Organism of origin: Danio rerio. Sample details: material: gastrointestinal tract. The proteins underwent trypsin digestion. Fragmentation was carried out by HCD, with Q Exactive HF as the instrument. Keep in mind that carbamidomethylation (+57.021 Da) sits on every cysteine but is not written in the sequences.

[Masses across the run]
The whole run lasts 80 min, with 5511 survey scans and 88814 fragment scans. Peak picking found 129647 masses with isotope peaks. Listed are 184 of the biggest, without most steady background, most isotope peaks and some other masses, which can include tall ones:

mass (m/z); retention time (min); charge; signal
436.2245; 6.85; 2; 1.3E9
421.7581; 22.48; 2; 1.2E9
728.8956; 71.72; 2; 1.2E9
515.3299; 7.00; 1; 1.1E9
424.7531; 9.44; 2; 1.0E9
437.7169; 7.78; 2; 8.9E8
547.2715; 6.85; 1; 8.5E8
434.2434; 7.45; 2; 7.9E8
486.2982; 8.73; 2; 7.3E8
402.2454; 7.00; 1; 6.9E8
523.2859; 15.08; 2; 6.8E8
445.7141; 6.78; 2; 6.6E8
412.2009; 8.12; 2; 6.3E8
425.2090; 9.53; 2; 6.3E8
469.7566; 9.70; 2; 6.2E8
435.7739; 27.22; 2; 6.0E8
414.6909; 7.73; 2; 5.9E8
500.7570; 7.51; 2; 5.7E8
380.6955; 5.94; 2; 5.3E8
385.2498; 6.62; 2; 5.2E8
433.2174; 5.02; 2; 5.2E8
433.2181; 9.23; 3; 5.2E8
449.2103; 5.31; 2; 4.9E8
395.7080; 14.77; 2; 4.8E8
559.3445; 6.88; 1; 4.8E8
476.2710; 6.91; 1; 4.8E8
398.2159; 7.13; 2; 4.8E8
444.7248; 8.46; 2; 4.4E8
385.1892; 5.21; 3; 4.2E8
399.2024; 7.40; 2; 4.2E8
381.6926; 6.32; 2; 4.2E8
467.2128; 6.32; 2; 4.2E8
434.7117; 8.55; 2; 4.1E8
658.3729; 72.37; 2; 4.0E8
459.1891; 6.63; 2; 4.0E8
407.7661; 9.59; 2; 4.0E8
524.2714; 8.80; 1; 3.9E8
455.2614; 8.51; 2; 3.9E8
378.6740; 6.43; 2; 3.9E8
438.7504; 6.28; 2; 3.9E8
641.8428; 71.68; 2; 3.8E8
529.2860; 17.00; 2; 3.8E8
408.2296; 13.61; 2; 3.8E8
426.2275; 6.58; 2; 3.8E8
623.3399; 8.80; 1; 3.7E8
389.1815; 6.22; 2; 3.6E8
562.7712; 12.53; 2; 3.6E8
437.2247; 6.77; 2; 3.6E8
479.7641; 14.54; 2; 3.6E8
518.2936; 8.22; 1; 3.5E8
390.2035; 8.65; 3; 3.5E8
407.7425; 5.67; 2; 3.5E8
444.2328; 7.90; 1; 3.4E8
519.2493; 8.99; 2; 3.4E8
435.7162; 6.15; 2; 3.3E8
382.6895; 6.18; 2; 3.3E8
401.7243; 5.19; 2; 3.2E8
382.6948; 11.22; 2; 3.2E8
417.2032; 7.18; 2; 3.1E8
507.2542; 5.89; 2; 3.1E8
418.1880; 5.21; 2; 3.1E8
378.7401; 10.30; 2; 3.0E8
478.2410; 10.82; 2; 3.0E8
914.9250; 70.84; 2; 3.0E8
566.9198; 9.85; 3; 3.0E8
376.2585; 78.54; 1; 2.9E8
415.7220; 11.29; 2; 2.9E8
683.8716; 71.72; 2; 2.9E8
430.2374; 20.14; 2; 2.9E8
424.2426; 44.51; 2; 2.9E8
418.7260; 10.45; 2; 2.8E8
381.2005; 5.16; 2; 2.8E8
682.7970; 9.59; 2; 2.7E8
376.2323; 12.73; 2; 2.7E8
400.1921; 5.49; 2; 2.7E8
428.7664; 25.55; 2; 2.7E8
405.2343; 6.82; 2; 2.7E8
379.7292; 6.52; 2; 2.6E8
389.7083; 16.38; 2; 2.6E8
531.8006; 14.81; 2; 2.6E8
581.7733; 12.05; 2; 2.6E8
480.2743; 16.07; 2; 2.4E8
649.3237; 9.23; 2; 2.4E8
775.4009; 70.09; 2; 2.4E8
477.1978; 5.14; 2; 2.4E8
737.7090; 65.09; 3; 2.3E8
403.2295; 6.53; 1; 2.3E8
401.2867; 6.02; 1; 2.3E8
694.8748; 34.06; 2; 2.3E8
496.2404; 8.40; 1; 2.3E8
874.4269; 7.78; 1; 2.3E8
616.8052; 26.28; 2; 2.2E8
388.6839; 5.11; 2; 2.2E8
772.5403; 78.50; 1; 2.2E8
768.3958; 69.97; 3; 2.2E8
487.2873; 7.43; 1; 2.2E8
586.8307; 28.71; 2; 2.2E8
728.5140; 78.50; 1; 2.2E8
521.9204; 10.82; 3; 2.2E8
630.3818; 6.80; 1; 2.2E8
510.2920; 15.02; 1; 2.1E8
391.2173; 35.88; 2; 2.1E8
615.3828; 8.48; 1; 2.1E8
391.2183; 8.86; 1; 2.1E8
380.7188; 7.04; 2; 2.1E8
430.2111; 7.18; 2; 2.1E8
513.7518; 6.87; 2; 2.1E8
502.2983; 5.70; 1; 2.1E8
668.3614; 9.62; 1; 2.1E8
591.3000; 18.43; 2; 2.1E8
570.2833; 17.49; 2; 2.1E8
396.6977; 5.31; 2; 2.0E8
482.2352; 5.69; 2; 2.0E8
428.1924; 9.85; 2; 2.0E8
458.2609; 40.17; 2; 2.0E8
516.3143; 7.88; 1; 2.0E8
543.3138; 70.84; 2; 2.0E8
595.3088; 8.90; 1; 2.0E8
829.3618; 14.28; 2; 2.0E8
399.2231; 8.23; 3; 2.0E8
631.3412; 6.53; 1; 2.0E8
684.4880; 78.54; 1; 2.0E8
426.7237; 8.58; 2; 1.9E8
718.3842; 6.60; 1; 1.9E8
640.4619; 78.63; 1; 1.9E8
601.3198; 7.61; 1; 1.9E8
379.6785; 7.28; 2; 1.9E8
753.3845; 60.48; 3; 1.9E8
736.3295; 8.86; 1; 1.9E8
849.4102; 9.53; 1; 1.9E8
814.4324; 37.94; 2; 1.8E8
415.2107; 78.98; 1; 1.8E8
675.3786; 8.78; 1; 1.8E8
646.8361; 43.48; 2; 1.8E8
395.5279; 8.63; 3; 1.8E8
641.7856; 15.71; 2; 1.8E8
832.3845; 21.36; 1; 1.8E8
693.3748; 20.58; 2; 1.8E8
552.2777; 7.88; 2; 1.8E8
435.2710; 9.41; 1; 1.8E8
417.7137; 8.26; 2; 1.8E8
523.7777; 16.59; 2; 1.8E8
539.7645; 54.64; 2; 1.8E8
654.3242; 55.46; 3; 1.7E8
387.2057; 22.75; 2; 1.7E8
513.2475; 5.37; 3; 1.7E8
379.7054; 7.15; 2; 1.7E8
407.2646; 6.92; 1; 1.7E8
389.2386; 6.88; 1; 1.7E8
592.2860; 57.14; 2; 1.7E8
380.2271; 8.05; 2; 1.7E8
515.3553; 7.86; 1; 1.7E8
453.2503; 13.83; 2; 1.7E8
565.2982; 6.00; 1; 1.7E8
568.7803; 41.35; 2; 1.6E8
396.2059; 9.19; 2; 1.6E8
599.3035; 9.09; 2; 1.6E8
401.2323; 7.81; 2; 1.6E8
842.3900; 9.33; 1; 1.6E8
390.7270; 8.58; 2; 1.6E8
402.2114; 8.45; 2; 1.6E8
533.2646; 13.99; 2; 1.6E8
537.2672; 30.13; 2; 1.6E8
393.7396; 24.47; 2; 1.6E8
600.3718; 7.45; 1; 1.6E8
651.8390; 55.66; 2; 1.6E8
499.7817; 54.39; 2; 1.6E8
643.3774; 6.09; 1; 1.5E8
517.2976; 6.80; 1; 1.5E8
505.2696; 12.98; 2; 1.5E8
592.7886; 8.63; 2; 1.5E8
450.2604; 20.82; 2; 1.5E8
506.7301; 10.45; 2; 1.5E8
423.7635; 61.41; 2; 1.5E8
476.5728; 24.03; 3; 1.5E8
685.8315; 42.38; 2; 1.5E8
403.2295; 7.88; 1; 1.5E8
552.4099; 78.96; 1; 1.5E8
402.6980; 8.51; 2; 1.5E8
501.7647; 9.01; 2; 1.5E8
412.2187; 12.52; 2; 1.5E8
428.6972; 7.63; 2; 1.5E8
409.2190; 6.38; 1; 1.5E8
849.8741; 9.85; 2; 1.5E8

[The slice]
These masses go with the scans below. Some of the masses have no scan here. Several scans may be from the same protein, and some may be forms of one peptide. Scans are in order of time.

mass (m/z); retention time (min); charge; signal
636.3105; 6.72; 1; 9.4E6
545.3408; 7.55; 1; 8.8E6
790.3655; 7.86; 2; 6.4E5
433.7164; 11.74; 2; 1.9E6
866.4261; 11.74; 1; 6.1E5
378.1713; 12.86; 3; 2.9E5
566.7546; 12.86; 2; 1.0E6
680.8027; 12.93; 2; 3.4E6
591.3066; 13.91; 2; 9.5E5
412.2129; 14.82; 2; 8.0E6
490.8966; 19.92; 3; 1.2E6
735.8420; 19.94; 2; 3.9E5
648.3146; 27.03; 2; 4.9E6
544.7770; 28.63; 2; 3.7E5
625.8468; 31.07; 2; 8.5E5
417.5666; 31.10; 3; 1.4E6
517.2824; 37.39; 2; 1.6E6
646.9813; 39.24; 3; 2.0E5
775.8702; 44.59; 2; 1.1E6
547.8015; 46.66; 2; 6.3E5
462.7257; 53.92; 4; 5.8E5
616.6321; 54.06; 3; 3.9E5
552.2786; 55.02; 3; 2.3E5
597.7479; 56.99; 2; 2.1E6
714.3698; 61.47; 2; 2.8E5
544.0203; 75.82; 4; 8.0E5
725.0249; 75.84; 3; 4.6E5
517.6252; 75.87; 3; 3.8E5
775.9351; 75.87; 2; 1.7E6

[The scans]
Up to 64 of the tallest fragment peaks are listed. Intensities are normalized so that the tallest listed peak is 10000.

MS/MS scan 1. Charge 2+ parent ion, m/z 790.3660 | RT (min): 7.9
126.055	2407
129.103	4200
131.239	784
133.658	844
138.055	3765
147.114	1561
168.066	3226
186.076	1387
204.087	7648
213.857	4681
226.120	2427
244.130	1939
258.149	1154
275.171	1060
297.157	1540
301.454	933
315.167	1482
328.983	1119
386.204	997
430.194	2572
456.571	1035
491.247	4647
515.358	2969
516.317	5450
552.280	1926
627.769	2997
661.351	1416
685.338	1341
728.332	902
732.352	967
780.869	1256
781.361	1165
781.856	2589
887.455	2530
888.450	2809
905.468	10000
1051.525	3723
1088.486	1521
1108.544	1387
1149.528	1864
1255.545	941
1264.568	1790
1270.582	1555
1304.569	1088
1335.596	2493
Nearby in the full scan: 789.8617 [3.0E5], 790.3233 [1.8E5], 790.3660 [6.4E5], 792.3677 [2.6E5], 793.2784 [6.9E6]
Peak identities:
147.114,y(1)+
275.171,y(2)+
491.247,y(4)+
661.351,y(6)+
1149.528,y(11)+
1264.568,y(12)+
1335.596,y(13)+
732.352,y(14)++
244.130,b(2)+
315.167,b(3)+
430.194,b(4)+
1088.486,b(11)+
1304.569,b(13)+
129.103,y(1)-H2O+
258.149,y(2)-NH3+
386.204,y(3)-H2O+
226.120,b(2)-H2O+
297.157,b(3)-H2O+
780.869,precursor-H2O++
781.361,precursor-NH3++
781.856,precursor-NH3++ 13C
Best candidate: DKADGSENTAVSEQK at M+1, 99%
Source protein: a variant or close relative of Lactase/phlorizin hydrolase isoform X1 (lct, A0A8M9QKD0)

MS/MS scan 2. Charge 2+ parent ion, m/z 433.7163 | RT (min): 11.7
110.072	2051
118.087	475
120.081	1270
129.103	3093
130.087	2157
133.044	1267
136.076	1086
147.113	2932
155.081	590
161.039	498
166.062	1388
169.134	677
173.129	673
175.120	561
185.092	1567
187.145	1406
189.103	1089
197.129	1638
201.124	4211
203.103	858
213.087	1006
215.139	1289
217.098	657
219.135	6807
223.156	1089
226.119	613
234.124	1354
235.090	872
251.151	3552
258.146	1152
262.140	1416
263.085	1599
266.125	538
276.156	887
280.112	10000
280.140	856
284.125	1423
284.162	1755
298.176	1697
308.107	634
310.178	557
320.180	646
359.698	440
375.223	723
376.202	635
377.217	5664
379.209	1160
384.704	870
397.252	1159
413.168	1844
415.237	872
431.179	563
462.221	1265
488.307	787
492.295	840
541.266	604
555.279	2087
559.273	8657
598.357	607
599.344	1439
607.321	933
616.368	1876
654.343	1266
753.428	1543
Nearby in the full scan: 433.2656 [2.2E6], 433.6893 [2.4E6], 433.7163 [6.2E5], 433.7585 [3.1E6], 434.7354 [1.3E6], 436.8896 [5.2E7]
Peak identities:
147.113,y(1)+
310.178,y(2)+
555.279,y(5)+
654.343,y(6)+
376.202,y(7)++
213.087,b(2)+
129.103,y(1)-H2O+
130.087,y(1)-NH3+
185.092,a(2)+
284.162,a(3)+
136.076,immonium Y
Best candidate: DPVSASYK, 90%
Source protein: Lactase/phlorizin hydrolase isoform X1 (lct, A0A8M9QKD0)

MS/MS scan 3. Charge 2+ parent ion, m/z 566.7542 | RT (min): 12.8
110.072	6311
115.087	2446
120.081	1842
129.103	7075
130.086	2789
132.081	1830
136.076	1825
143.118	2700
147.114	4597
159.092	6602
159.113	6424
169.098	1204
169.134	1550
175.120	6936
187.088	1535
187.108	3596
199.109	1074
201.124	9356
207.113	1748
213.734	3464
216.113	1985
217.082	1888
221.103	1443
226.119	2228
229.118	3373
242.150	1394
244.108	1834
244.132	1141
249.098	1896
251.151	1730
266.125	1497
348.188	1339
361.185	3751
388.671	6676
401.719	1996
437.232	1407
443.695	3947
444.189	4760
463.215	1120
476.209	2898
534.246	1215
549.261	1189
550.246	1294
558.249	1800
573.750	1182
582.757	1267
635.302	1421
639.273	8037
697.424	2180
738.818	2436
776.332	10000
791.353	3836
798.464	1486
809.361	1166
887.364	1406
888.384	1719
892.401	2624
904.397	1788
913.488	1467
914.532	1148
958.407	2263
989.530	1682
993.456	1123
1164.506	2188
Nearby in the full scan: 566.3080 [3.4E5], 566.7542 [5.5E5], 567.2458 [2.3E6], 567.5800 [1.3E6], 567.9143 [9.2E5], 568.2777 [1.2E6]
Peak identities:
175.120,y(1)+
361.185,y(3)+
476.209,y(4)+
639.273,y(5)+
776.332,y(6)+
388.671,y(6)++
904.397,y(7)+
229.118,b(2)+
958.407,b(8)+
887.364,y(7)-NH3+
443.695,y(7)-H2O++
444.189,y(7)-NH3++
201.124,a(2)+
558.249,precursor-NH3++
242.150,int(LQ)
266.125,int(QH)
110.072,immonium H
136.076,immonium Y
Best candidate: DLQHYDADR, 99%
Source protein: a variant or close relative of Lactase/phlorizin hydrolase isoform X1 (lct, A0A8M9QKD0)

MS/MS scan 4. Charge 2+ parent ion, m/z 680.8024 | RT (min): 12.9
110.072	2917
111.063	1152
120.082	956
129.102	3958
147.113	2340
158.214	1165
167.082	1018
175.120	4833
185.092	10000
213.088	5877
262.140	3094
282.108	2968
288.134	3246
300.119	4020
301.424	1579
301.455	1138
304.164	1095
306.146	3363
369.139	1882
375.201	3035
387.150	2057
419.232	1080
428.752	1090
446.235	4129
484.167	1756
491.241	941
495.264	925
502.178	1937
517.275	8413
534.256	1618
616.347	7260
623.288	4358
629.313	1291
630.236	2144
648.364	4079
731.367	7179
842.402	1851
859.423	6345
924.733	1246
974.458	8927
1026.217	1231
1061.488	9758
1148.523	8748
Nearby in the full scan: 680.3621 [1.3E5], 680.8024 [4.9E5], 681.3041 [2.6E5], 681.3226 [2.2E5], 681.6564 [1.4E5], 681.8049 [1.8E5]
Peak identities:
175.120,y(1)+
304.164,y(2)+
375.201,y(3)+
446.235,y(4)+
517.275,y(5)+
616.347,y(6)+
731.367,y(7)+
859.423,y(8)+
974.458,y(9)+
1061.488,y(10)+
1148.523,y(11)+
623.288,y(12)++
213.088,b(2)+
300.119,b(3)+
387.150,b(4)+
502.178,b(5)+
630.236,b(6)+
842.402,y(8)-NH3+
282.108,b(3)-H2O+
369.139,b(4)-H2O+
484.167,b(5)-H2O+
185.092,a(2)+
Best candidate: DPSSDQDVAAAER, 99%
Source protein: Lactase/phlorizin hydrolase isoform X1 (lct, A0A8M9QKD0)

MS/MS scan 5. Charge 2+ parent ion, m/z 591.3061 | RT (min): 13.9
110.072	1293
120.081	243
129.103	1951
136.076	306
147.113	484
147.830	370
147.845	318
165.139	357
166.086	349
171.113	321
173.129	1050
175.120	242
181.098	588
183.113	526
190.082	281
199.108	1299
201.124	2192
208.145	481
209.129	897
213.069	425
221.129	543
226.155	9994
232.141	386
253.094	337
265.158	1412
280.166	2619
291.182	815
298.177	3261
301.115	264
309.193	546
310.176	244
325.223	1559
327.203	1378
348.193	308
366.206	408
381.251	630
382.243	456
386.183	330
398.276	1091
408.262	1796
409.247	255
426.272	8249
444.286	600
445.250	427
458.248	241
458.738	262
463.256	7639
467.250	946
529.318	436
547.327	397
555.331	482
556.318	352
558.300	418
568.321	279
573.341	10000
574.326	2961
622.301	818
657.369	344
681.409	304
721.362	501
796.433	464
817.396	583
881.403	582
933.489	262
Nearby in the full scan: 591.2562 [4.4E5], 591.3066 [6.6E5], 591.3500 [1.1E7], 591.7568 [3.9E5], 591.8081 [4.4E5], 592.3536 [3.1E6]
Peak identities:
147.113,y(1)+
568.321,y(5)+
681.409,y(6)+
796.433,y(7)+
933.489,y(8)+
467.250,y(8)++
386.183,b(3)+
129.103,y(1)-H2O+
458.248,y(8)-H2O++
458.738,y(8)-NH3++
221.129,a(2)+
110.072,immonium H
120.081,immonium F
Best candidate: TFHDIGLNHK, 75%; or other, 25%
Source protein: Protein NDRG1a isoform X1 (ndrg1a, A0AC58HZ95), if the peptide is right

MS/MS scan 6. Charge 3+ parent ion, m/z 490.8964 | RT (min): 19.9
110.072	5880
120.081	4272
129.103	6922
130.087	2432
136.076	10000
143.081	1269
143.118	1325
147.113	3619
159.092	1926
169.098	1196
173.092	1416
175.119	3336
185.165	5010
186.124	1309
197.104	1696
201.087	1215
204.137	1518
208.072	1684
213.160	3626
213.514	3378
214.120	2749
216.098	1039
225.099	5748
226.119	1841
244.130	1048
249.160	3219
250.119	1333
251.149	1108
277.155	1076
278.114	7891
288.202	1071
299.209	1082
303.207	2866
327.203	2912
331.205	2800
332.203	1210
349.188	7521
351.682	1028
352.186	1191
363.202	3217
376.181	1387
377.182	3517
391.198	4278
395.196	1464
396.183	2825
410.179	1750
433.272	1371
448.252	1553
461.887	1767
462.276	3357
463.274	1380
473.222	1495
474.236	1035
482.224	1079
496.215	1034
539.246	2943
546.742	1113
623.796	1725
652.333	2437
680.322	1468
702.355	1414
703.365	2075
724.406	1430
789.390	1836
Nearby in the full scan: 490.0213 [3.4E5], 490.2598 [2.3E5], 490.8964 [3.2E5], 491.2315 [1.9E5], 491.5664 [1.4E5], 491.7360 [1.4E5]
Peak identities:
147.113,y(1)+
376.181,y(3)+
539.246,y(4)+
652.333,y(5)+
789.390,y(6)+
395.196,y(6)++
623.796,y(10)++
461.887,y(11)+++
225.099,b(2)+
496.215,b(5)+
410.179,b(7)++
129.103,y(1)-H2O+
130.087,y(1)-NH3+
244.130,y(2)-H2O+
197.104,a(2)+
391.198,int(IYN)
110.072,immonium H
136.076,immonium Y
159.092,immonium W
Best candidate: SHAEAWHIYNDK, 99%
Source protein: Lactase/phlorizin hydrolase isoform X1 (lct, A0A8M9QKD0)

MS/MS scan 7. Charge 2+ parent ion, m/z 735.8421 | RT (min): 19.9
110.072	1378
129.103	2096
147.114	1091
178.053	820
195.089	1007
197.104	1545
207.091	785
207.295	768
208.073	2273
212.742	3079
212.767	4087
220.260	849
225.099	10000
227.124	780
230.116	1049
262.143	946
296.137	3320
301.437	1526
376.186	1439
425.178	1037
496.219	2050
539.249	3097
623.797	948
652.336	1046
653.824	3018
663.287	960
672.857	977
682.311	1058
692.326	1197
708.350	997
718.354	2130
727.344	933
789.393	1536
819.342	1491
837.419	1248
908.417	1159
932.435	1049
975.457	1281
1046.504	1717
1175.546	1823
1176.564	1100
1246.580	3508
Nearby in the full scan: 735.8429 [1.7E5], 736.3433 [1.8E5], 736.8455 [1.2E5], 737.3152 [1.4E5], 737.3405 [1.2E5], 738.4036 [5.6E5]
Same neutral mass as scan 6, at another charge and at about the same time. Recurring here: that scan's b(2)+, b(5)+, y(1)+, y(3)+, y(4)+, y(5)+, y(6)+ and y(10)++.
Peak identities:
147.114,y(1)+
262.143,y(2)+
376.186,y(3)+
539.249,y(4)+
652.336,y(5)+
789.393,y(6)+
975.457,y(7)+
1046.504,y(8)+
1175.546,y(9)+
1246.580,y(10)+
623.797,y(10)++
692.326,y(11)++
225.099,b(2)+
296.137,b(3)+
425.178,b(4)+
496.219,b(5)+
819.342,b(7)+
932.435,b(8)+
129.103,y(1)-H2O+
207.091,b(2)-H2O+
197.104,a(2)+
110.072,immonium H
Best candidate: SHAEAWHIYNDK, 99%
Source protein: Lactase/phlorizin hydrolase isoform X1 (lct, A0A8M9QKD0)

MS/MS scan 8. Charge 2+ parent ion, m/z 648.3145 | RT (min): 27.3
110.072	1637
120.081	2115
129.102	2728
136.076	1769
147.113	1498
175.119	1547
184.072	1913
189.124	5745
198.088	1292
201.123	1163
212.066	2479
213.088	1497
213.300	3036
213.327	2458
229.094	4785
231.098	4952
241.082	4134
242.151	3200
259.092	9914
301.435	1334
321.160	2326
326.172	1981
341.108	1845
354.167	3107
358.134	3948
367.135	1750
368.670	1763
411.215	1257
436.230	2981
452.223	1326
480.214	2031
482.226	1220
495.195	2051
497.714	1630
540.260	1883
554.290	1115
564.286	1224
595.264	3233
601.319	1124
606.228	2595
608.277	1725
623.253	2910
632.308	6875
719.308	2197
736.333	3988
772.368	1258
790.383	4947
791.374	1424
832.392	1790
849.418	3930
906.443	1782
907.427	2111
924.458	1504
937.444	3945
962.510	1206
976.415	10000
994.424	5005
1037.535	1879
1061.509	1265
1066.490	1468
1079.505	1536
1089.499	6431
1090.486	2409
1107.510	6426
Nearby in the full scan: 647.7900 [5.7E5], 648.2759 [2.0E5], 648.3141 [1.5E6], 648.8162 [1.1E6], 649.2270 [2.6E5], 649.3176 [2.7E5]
Peak identities:
189.124,y(2)+
554.290,y(5)+
924.458,y(8)+
1037.535,y(9)+
259.092,b(2)+
994.424,b(8)+
497.714,b(8)++
1107.510,b(9)+
906.443,y(8)-H2O+
907.427,y(8)-NH3+
241.082,b(2)-H2O+
354.167,b(3)-H2O+
482.226,b(4)-H2O+
976.415,b(8)-H2O+
1089.499,b(9)-H2O+
1090.486,b(9)-NH3+
231.098,a(2)+
367.135,int(NHD)
495.195,int(QNHD)
110.072,immonium H
Best candidate: EEIQQNHDLIG, 99%
Source protein: Protein NDRG1a isoform X1 (ndrg1a, A0AC58HZ95)

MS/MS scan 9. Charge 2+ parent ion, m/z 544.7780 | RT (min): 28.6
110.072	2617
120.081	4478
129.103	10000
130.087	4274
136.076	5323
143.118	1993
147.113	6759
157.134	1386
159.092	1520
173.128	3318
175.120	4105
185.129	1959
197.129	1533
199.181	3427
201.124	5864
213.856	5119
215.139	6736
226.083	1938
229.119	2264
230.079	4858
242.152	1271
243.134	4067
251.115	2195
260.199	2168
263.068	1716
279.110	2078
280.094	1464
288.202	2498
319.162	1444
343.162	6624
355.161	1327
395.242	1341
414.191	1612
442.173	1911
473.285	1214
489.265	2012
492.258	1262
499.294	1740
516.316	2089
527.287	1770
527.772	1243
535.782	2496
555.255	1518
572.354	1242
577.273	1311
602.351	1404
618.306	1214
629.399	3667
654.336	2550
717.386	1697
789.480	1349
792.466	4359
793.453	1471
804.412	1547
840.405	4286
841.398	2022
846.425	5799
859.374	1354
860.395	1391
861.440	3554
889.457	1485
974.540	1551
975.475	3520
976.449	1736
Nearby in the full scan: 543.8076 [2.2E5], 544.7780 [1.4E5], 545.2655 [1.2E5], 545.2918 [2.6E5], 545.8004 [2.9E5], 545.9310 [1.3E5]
Peak identities:
147.113,y(1)+
260.199,y(2)+
489.265,y(4)+
602.351,y(5)+
717.386,y(6)+
846.425,y(7)+
975.475,y(8)+
243.134,b(2)+
129.103,y(1)-H2O+
130.087,y(1)-NH3+
215.139,a(2)+
535.782,precursor-H2O++
343.162,int(IDN)
Best candidate: IEEDIDNLK, 99%
Source protein: a variant or close relative of Lactase/phlorizin hydrolase isoform X1 (lct, A0A8M9QKD0)

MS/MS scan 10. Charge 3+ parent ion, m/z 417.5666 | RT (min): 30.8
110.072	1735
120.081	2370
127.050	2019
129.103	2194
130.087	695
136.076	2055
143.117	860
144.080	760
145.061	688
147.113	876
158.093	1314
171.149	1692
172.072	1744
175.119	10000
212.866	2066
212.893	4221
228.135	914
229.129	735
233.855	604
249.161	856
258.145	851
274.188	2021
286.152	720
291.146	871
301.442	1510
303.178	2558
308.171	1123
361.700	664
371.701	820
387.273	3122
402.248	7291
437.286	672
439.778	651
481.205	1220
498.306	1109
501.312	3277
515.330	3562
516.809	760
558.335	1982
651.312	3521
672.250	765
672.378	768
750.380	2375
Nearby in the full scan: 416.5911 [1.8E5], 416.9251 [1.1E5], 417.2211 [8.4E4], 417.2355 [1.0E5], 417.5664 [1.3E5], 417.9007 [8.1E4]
Peak identities:
175.119,y(1)+
303.178,y(2)+
402.248,y(3)+
501.312,y(4)+
308.171,b(3)+
651.312,b(6)+
750.380,b(7)+
158.093,y(1)-NH3+
286.152,y(2)-NH3+
143.117,a(2)+
228.135,int(VQ)
481.205,int(HLDD)
110.072,immonium H
Best candidate: AVHLDDVVVQR, 99%
Source protein: Lactase/phlorizin hydrolase isoform X1 (lct, A0A8M9QKD0)

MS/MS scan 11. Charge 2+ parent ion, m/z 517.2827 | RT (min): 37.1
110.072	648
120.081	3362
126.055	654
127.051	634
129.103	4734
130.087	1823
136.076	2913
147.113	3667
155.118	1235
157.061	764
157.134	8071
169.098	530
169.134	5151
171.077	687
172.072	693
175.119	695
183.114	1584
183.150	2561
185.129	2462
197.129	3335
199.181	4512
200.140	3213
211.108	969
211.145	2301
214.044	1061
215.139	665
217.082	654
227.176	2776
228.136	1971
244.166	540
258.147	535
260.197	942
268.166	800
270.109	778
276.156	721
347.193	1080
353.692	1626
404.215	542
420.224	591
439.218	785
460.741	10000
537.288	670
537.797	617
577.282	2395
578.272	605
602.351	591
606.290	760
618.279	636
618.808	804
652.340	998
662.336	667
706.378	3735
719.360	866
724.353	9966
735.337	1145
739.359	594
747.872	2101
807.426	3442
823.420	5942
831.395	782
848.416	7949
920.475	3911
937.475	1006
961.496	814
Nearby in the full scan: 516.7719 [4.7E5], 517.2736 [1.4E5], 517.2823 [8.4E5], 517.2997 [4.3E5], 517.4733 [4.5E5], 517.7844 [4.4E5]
Peak identities:
147.113,y(1)+
276.156,y(2)+
347.193,y(3)+
577.282,y(5)+
724.353,y(6)+
823.420,y(7)+
920.475,y(8)+
460.741,y(8)++
211.145,b(2)+
129.103,y(1)-H2O+
130.087,y(1)-NH3+
258.147,y(2)-H2O+
183.150,a(2)+
120.081,immonium F
Best candidate: LPVFTEAEK, 99%
Source protein: Lactase/phlorizin hydrolase isoform X1 (lct, A0A8M9QKD0)

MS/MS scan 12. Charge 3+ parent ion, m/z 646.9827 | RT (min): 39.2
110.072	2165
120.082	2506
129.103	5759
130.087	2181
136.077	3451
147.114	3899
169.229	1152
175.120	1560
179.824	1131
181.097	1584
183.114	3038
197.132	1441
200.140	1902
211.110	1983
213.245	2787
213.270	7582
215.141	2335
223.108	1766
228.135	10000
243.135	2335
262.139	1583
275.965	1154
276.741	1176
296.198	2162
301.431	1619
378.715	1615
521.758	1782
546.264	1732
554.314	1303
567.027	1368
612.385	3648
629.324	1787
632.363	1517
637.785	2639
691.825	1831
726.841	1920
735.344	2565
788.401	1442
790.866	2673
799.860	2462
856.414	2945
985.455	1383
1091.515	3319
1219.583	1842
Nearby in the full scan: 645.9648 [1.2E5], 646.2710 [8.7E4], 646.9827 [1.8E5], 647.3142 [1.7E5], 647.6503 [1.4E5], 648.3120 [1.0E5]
Peak identities:
147.114,y(1)+
262.139,y(2)+
632.363,y(5)+
1091.515,y(9)+
546.264,y(9)++
1219.583,y(10)+
691.825,y(11)++
735.344,y(12)++
799.860,y(13)++
856.414,y(14)++
228.135,b(2)+
129.103,y(1)-H2O+
130.087,y(1)-NH3+
726.841,y(12)-NH3++
790.866,y(13)-H2O++
211.110,b(2)-NH3+
200.140,a(2)+
215.141,int(IE-CO)
243.135,int(IE)
136.077,immonium Y
Best candidate: LNIESYQTDQDIEKDK, 99%
Source protein: a variant or close relative of Lactase/phlorizin hydrolase isoform X1 (lct, A0A8M9QKD0)

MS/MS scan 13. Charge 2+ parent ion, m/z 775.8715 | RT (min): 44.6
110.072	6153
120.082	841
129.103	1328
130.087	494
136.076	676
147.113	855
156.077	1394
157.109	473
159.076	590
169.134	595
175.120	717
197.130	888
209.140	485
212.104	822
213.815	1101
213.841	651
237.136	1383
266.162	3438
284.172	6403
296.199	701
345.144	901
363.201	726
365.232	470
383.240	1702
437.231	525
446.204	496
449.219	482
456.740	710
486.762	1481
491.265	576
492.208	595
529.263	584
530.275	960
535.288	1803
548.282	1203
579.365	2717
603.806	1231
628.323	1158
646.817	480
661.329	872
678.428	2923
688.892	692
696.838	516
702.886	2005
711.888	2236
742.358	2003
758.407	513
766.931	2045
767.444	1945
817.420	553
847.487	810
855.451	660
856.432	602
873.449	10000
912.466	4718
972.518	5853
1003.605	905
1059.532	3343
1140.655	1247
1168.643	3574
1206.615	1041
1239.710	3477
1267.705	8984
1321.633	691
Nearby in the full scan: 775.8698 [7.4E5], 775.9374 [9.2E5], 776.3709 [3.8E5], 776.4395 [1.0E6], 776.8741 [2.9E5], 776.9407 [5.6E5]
Peak identities:
175.120,y(1)+
363.201,y(3)+
491.265,y(4)+
628.323,y(5)+
742.358,y(6)+
855.451,y(7)+
912.466,y(8)+
456.740,y(8)++
1059.532,y(9)+
530.275,y(9)++
1206.615,y(10)+
603.806,y(10)++
1321.633,y(11)+
661.329,y(11)++
696.838,y(12)++
159.076,b(2)+
345.144,b(4)+
492.208,b(5)+
157.109,y(1)-H2O+
212.104,b(3)-H2O+
110.072,immonium H
120.082,immonium F
Best candidate: GTADFFGLNHQTSR, 99%
Source protein: Lactase/phlorizin hydrolase isoform X1 (lct, A0A8M9QKD0)
Likely interfering peptide: RYEVPIDVPVVHK (2+, m/z 775.94): y(1)+ 147.113, y(2)+ 284.172, y(3)+ 383.240, b(3)+ 449.219, b(4)+ 548.282, y(5)+ 579.365, b(7)+ 873.449, b(8)+ 972.518, y(9)+ 1003.605, b(10)+ 1168.643, b(11)+ 1267.705

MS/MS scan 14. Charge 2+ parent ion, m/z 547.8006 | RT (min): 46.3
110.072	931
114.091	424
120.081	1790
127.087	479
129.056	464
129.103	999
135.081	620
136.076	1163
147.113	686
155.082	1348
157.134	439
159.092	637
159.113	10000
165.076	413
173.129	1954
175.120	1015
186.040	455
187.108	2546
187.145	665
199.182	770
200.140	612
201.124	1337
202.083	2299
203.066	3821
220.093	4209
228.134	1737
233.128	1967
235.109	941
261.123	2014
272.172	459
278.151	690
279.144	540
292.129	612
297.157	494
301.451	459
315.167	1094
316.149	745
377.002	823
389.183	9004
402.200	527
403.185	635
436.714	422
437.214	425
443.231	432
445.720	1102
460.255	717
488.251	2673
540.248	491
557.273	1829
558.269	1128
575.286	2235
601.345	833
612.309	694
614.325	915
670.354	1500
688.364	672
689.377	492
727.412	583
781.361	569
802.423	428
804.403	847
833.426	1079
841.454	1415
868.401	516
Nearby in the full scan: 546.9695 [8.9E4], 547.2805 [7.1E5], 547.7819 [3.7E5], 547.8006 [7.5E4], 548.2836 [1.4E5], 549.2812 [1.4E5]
Peak identities:
175.120,y(1)+
272.172,y(2)+
614.325,y(5)+
727.412,y(6)+
841.454,y(7)+
155.082,b(2)+
127.087,a(2)+
Best candidate: GPVNLNDIPR, 90%
Source protein: a variant or close relative of Lactase/phlorizin hydrolase isoform X1 (lct, A0A8M9QKD0)

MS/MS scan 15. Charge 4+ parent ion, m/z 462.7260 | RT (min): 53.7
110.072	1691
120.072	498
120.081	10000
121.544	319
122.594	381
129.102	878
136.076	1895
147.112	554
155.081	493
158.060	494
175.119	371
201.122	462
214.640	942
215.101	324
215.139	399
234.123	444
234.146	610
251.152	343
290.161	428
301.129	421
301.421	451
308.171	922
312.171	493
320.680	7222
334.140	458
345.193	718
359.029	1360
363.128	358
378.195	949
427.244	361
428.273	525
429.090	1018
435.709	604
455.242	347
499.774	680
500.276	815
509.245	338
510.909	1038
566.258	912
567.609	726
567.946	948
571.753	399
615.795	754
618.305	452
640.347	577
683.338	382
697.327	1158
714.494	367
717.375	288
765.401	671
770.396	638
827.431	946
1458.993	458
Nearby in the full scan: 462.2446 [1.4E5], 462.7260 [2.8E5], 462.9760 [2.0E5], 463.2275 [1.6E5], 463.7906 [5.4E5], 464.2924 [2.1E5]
Peak identities:
175.119,y(1)+
428.273,y(3)+
214.640,y(3)++
640.347,y(5)+
320.680,y(5)++
378.195,y(6)++
435.709,y(7)++
509.245,y(8)++
566.258,y(9)++
615.795,y(10)++
697.327,y(11)++
510.909,y(12)+++
567.609,y(14)+++
455.242,b(4)+
618.305,b(5)+
717.375,b(6)+
312.171,y(5)-NH3++
427.244,a(4)+
251.152,int(LH)
301.129,int(HY)
308.171,int(GLH)
110.072,immonium H
120.081,immonium F
136.076,immonium Y
567.946,y(14)+++ 13C
Best candidate: FGLHYVNFDDPDRPR, 99%
Source protein: Lactase/phlorizin hydrolase isoform X1 (lct, A0A8M9QKD0)

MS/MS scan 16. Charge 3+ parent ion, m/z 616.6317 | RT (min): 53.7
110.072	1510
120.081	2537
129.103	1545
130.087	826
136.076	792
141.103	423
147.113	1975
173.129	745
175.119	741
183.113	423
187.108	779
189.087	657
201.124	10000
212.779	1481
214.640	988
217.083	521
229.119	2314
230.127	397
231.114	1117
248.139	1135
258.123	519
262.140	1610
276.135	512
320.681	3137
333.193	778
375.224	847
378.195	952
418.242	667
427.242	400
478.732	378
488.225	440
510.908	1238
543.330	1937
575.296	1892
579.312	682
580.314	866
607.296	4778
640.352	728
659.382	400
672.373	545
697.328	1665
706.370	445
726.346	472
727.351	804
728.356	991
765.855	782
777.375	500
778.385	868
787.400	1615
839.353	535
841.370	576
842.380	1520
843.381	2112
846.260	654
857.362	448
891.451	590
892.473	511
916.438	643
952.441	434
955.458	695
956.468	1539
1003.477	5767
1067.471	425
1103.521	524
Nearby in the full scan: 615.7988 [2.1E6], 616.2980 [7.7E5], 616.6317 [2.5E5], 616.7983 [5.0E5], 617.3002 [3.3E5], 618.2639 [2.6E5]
The same neutral mass as scan 15, in a different charge state and at about the same time. Shared peaks include that scan's y(1)+, y(3)++, y(5)+, y(5)++, y(6)++, y(11)++ and y(12)+++.
Peak identities:
175.119,y(1)+
214.640,y(3)++
640.352,y(5)+
320.681,y(5)++
378.195,y(6)++
697.328,y(11)++
765.855,y(12)++
510.908,y(12)+++
110.072,immonium H
120.081,immonium F
136.076,immonium Y
Best candidate: FGLHYVNFDDPDRPR, 90%
Source protein: Lactase/phlorizin hydrolase isoform X1 (lct, A0A8M9QKD0)

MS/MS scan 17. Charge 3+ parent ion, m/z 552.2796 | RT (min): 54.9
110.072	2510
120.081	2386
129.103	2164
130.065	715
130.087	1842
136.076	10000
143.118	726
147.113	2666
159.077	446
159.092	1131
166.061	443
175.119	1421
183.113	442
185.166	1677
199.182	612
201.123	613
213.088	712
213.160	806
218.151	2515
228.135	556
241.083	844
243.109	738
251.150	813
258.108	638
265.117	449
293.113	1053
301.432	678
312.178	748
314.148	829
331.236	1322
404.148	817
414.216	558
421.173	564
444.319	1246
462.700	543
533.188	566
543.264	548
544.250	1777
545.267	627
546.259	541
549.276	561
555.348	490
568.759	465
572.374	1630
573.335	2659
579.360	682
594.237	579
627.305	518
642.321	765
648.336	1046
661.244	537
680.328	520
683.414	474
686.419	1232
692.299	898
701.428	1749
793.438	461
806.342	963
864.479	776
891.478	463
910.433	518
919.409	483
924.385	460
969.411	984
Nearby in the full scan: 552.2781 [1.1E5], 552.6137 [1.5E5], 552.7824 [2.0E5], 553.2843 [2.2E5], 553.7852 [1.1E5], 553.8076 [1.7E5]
Peak identities:
147.113,y(1)+
331.236,y(3)+
573.335,y(5)+
686.419,y(6)+
251.150,b(2)+
414.216,b(3)+
692.299,b(5)+
806.342,b(6)+
969.411,b(7)+
129.103,y(1)-H2O+
130.087,y(1)-NH3+
314.148,int(NQA)
110.072,immonium H
136.076,immonium Y
Best candidate: IHYYDNYINQALK, 98%
Source protein: a variant or close relative of Lactase/phlorizin hydrolase isoform X1 (lct, A0A8M9QKD0)

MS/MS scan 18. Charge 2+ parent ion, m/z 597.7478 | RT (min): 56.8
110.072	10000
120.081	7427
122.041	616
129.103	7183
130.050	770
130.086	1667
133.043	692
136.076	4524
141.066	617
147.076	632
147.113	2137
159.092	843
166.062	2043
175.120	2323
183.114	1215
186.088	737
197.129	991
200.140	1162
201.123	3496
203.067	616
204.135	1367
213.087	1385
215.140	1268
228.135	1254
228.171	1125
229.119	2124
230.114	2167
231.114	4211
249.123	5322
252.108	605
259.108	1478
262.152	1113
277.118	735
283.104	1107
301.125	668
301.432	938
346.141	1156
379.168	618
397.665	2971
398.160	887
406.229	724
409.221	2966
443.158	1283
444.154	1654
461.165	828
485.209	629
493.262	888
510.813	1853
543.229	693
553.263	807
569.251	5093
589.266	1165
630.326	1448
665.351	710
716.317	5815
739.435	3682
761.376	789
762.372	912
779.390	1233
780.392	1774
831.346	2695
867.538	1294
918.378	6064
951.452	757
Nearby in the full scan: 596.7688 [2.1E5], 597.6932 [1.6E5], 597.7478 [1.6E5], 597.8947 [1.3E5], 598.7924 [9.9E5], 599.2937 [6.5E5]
Peak identities:
175.120,y(1)+
262.152,y(2)+
409.221,y(3)+
569.251,y(4)+
716.317,y(5)+
831.346,y(6)+
918.378,y(7)+
277.118,b(2)+
259.108,b(2)-H2O+
346.141,b(3)-H2O+
461.165,b(4)-H2O+
249.123,a(2)+
120.081,immonium F
133.043,immonium C(cam)
Best candidate: EFSDFCFSR, 99%
Source protein: Lactase/phlorizin hydrolase isoform X1 (lct, A0A8M9QKD0)

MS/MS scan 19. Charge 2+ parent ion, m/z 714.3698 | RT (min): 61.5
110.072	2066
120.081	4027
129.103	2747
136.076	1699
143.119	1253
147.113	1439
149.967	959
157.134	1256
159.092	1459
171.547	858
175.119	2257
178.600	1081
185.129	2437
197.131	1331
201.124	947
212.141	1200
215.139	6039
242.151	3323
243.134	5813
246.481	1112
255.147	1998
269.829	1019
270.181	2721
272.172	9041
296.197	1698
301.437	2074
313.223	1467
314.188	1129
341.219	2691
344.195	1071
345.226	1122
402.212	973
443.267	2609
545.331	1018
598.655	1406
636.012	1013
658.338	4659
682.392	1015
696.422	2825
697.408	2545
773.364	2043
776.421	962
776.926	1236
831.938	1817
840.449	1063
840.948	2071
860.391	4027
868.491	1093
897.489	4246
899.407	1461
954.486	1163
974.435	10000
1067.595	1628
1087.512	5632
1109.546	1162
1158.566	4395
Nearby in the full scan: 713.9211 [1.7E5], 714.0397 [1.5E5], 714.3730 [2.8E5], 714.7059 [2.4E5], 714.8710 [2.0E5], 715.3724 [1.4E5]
Peak identities:
175.119,y(1)+
272.172,y(2)+
658.338,y(5)+
773.364,y(6)+
860.391,y(7)+
974.435,y(8)+
1087.512,y(9)+
1158.566,y(10)+
270.181,b(3)+
341.219,b(4)+
255.147,y(2)-NH3+
129.103,a(2)+
313.223,a(4)+
157.134,int(IA-CO)
185.129,int(IA)
242.151,int(GIA)
159.092,immonium W
Best candidate: VGIALNSDWAEPR, 99%
Source protein: Lactase/phlorizin hydrolase isoform X1 (lct, A0A8M9QKD0)

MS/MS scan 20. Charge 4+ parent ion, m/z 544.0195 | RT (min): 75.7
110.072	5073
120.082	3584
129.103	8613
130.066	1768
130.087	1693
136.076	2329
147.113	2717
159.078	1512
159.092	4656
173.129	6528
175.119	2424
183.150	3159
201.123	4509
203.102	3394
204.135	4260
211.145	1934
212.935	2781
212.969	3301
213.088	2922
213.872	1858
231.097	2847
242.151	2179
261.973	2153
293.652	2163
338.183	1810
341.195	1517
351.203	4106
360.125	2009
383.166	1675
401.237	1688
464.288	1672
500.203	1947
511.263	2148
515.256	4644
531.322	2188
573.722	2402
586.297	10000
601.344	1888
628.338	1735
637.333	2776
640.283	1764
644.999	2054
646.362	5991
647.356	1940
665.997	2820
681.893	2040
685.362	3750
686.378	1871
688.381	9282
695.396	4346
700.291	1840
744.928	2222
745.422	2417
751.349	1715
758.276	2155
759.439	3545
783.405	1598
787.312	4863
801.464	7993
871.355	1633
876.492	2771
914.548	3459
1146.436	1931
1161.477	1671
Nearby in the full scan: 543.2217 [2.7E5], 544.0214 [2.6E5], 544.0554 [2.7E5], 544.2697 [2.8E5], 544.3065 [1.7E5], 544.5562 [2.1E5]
Peak identities:
147.113,y(1)+
204.135,y(2)+
351.203,y(3)+
464.288,y(4)+
601.344,y(5)+
688.381,y(6)+
801.464,y(7)+
401.237,y(7)++
914.548,y(8)+
637.333,y(11)++
201.123,b(2)+
129.103,y(1)-H2O+
130.087,y(1)-NH3+
173.129,a(2)+
338.183,int(ISH)
360.125,int(M[Oxidation]PD)
110.072,immonium H
120.082,immonium F
159.092,immonium W
Best candidate: ISGWTHAM[Oxidation]PDM[Oxidation]IISHLFGK, 99%
Source protein: Protein NDRG1a isoform X1 (ndrg1a, A0AC58HZ95)

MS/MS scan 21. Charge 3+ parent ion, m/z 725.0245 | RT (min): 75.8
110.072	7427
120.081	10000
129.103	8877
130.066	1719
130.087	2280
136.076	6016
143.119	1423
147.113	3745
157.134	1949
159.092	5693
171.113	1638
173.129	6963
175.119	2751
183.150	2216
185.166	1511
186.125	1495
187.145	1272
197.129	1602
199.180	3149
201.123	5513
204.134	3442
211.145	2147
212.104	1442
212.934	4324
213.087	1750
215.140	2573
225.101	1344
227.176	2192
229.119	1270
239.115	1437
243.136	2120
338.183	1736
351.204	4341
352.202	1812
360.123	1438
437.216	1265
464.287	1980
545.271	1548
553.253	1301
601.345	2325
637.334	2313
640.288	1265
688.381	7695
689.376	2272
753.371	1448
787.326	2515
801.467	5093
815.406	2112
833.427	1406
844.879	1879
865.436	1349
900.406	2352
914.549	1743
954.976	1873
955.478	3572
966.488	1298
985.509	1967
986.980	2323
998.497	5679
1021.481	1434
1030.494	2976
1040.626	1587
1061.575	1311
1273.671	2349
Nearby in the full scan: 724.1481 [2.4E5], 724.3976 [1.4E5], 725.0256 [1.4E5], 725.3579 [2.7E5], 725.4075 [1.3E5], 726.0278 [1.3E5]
Same neutral mass as scan 20, in a different charge state and at about the same time. Shared peaks include scan 20's y(2)+, y(3)+, y(4)+, y(5)+, y(6)+, y(7)+, y(8)+ and y(11)++.
Peak identities:
147.113,y(1)+
204.134,y(2)+
351.204,y(3)+
464.287,y(4)+
601.345,y(5)+
688.381,y(6)+
801.467,y(7)+
914.549,y(8)+
1061.575,y(9)+
1273.671,y(11)+
637.334,y(11)++
865.436,y(15)++
986.980,y(17)++
1030.494,y(18)++
201.123,b(2)+
545.271,b(5)+
753.371,b(7)+
900.406,b(8)+
129.103,y(1)-H2O+
130.087,y(1)-NH3+
186.125,y(2)-H2O+
833.427,y(15)-CH4SO++
954.976,y(17)-CH4SO++
998.497,y(18)-CH4SO++
1021.481,y(18)-H2O++
173.129,a(2)+
199.180,int(II-CO)
213.087,int(PD)
225.101,int(SH)
227.176,int(II)
239.115,int(TH)
338.183,int(ISH)
360.123,int(M[Oxidation]PD)
110.072,immonium H
120.081,immonium F
159.092,immonium W
955.478,y(17)-CH4SO++ 13C
Best candidate: ISGWTHAM[Oxidation]PDM[Oxidation]IISHLFGK, 99%
Source protein: Protein NDRG1a isoform X1 (ndrg1a, A0AC58HZ95)

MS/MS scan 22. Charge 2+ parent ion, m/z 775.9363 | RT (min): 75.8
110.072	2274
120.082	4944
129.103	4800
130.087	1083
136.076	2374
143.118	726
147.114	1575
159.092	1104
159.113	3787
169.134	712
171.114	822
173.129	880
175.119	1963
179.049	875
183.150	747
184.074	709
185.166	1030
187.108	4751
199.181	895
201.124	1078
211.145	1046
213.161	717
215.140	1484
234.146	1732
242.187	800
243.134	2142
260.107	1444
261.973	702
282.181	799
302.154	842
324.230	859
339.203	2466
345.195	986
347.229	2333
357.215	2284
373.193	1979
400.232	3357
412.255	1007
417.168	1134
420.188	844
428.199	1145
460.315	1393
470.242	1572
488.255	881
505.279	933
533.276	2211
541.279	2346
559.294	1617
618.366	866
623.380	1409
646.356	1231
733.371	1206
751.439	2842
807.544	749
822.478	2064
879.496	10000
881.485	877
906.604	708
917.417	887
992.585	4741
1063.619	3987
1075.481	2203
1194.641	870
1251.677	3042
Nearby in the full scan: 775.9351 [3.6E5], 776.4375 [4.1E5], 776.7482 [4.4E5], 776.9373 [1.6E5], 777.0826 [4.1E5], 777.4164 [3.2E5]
Peak identities:
147.114,y(1)+
234.146,y(2)+
347.229,y(3)+
460.315,y(4)+
623.380,y(5)+
751.439,y(7)+
822.478,y(8)+
879.496,y(9)+
992.585,y(10)+
1063.619,y(11)+
1251.677,y(13)+
187.108,b(2)+
357.215,b(4)+
488.255,b(5)+
559.294,b(6)+
129.103,y(1)-H2O+
130.087,y(1)-NH3+
282.181,b(3)-H2O+
339.203,b(4)-H2O+
470.242,b(5)-H2O+
541.279,b(6)-H2O+
159.113,a(2)+
143.118,int(IG-CO)
171.114,int(IG)
173.129,int(LS-CO)
185.166,int(VI-CO)
201.124,int(LS)
213.161,int(VI)
260.107,int(GMA)
302.154,int(IGM)
373.193,int(IGMA)
136.076,immonium Y
Best candidate: SVIGMAIGAGAYILSK, 99%
Source protein: Protein NDRG1a isoform X1 (ndrg1a, A0AC58HZ95)

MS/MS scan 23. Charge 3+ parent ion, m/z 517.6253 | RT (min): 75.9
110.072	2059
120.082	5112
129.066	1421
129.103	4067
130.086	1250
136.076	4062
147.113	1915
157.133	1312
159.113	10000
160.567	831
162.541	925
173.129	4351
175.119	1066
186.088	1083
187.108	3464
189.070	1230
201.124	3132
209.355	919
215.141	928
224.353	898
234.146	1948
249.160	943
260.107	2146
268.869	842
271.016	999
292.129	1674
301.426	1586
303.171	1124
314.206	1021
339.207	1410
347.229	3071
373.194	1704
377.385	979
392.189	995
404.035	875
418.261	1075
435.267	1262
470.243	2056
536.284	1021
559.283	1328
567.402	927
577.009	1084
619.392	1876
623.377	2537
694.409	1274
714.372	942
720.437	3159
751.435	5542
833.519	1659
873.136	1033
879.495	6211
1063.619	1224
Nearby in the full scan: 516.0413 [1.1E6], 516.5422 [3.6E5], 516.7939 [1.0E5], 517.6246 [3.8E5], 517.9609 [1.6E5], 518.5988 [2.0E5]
The same neutral mass as scan 22, at another charge and at about the same time. Shared peaks include scan 22's b(2)+, y(1)+, y(2)+, y(3)+, y(5)+, y(7)+, y(9)+ and y(11)+.
Peak identities:
147.113,y(1)+
234.146,y(2)+
347.229,y(3)+
623.377,y(5)+
694.409,y(6)+
751.435,y(7)+
879.495,y(9)+
1063.619,y(11)+
187.108,b(2)+
129.103,y(1)-H2O+
130.086,y(1)-NH3+
339.207,b(4)-H2O+
470.243,b(5)-H2O+
159.113,a(2)+
129.066,int(GA)
173.129,int(LS-CO)
186.088,int(GAG)
189.070,int(GM)
201.124,int(LS)
260.107,int(GMA)
292.129,int(GAY)
314.206,int(ILS)
136.076,immonium Y
Best candidate: SVIGMAIGAGAYILSK, 99%
Source protein: Protein NDRG1a isoform X1 (ndrg1a, A0AC58HZ95)

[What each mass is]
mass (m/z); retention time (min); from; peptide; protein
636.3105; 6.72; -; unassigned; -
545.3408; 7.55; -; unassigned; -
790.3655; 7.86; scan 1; DKADGSENTAVSEQK at M+1; a variant or close relative of lct
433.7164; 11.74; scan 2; DPVSASYK; lct
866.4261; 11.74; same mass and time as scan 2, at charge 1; DPVSASYK; lct
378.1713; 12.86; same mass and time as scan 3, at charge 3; DLQHYDADR; a variant or close relative of lct
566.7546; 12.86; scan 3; DLQHYDADR; a variant or close relative of lct
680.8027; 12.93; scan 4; DPSSDQDVAAAER; lct
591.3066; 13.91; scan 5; TFHDIGLNHK (uncertain); ndrg1a, if the peptide is right
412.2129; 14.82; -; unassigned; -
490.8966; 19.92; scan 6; SHAEAWHIYNDK; lct
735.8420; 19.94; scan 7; SHAEAWHIYNDK; lct
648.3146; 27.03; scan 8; EEIQQNHDLIG; ndrg1a
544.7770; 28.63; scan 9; IEEDIDNLK; a variant or close relative of lct
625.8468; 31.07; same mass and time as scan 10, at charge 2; AVHLDDVVVQR; lct
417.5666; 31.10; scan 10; AVHLDDVVVQR; lct
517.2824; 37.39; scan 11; LPVFTEAEK; lct
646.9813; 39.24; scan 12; LNIESYQTDQDIEKDK; a variant or close relative of lct
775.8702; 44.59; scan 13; GTADFFGLNHQTSR; lct
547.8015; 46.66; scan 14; GPVNLNDIPR; a variant or close relative of lct
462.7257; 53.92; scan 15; FGLHYVNFDDPDRPR; lct
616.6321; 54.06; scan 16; FGLHYVNFDDPDRPR; lct
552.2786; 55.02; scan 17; IHYYDNYINQALK; a variant or close relative of lct
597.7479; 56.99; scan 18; EFSDFCFSR; lct
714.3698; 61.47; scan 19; VGIALNSDWAEPR; lct
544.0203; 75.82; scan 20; ISGWTHAM[Oxidation]PDM[Oxidation]IISHLFGK; ndrg1a
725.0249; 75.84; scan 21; ISGWTHAM[Oxidation]PDM[Oxidation]IISHLFGK; ndrg1a
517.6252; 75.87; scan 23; SVIGMAIGAGAYILSK; ndrg1a
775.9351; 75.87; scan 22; SVIGMAIGAGAYILSK; ndrg1a

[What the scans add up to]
- Scans 1, 2, 3, 4, 6, 7, 9, 10, 11, 12, 13, 14, 15, 16, 17, 18 and 19: 15 peptides of Lactase/phlorizin hydrolase isoform X1 (lct, A0A8M9QKD0) or of its close relatives.
- Scans 8, 20, 21, 22 and 23: 3 peptides of Protein NDRG1a isoform X1 (ndrg1a, A0AC58HZ95). These scans cover residues 130-145 and 177-206 of its 392 residues. Scan 5 may belong here too.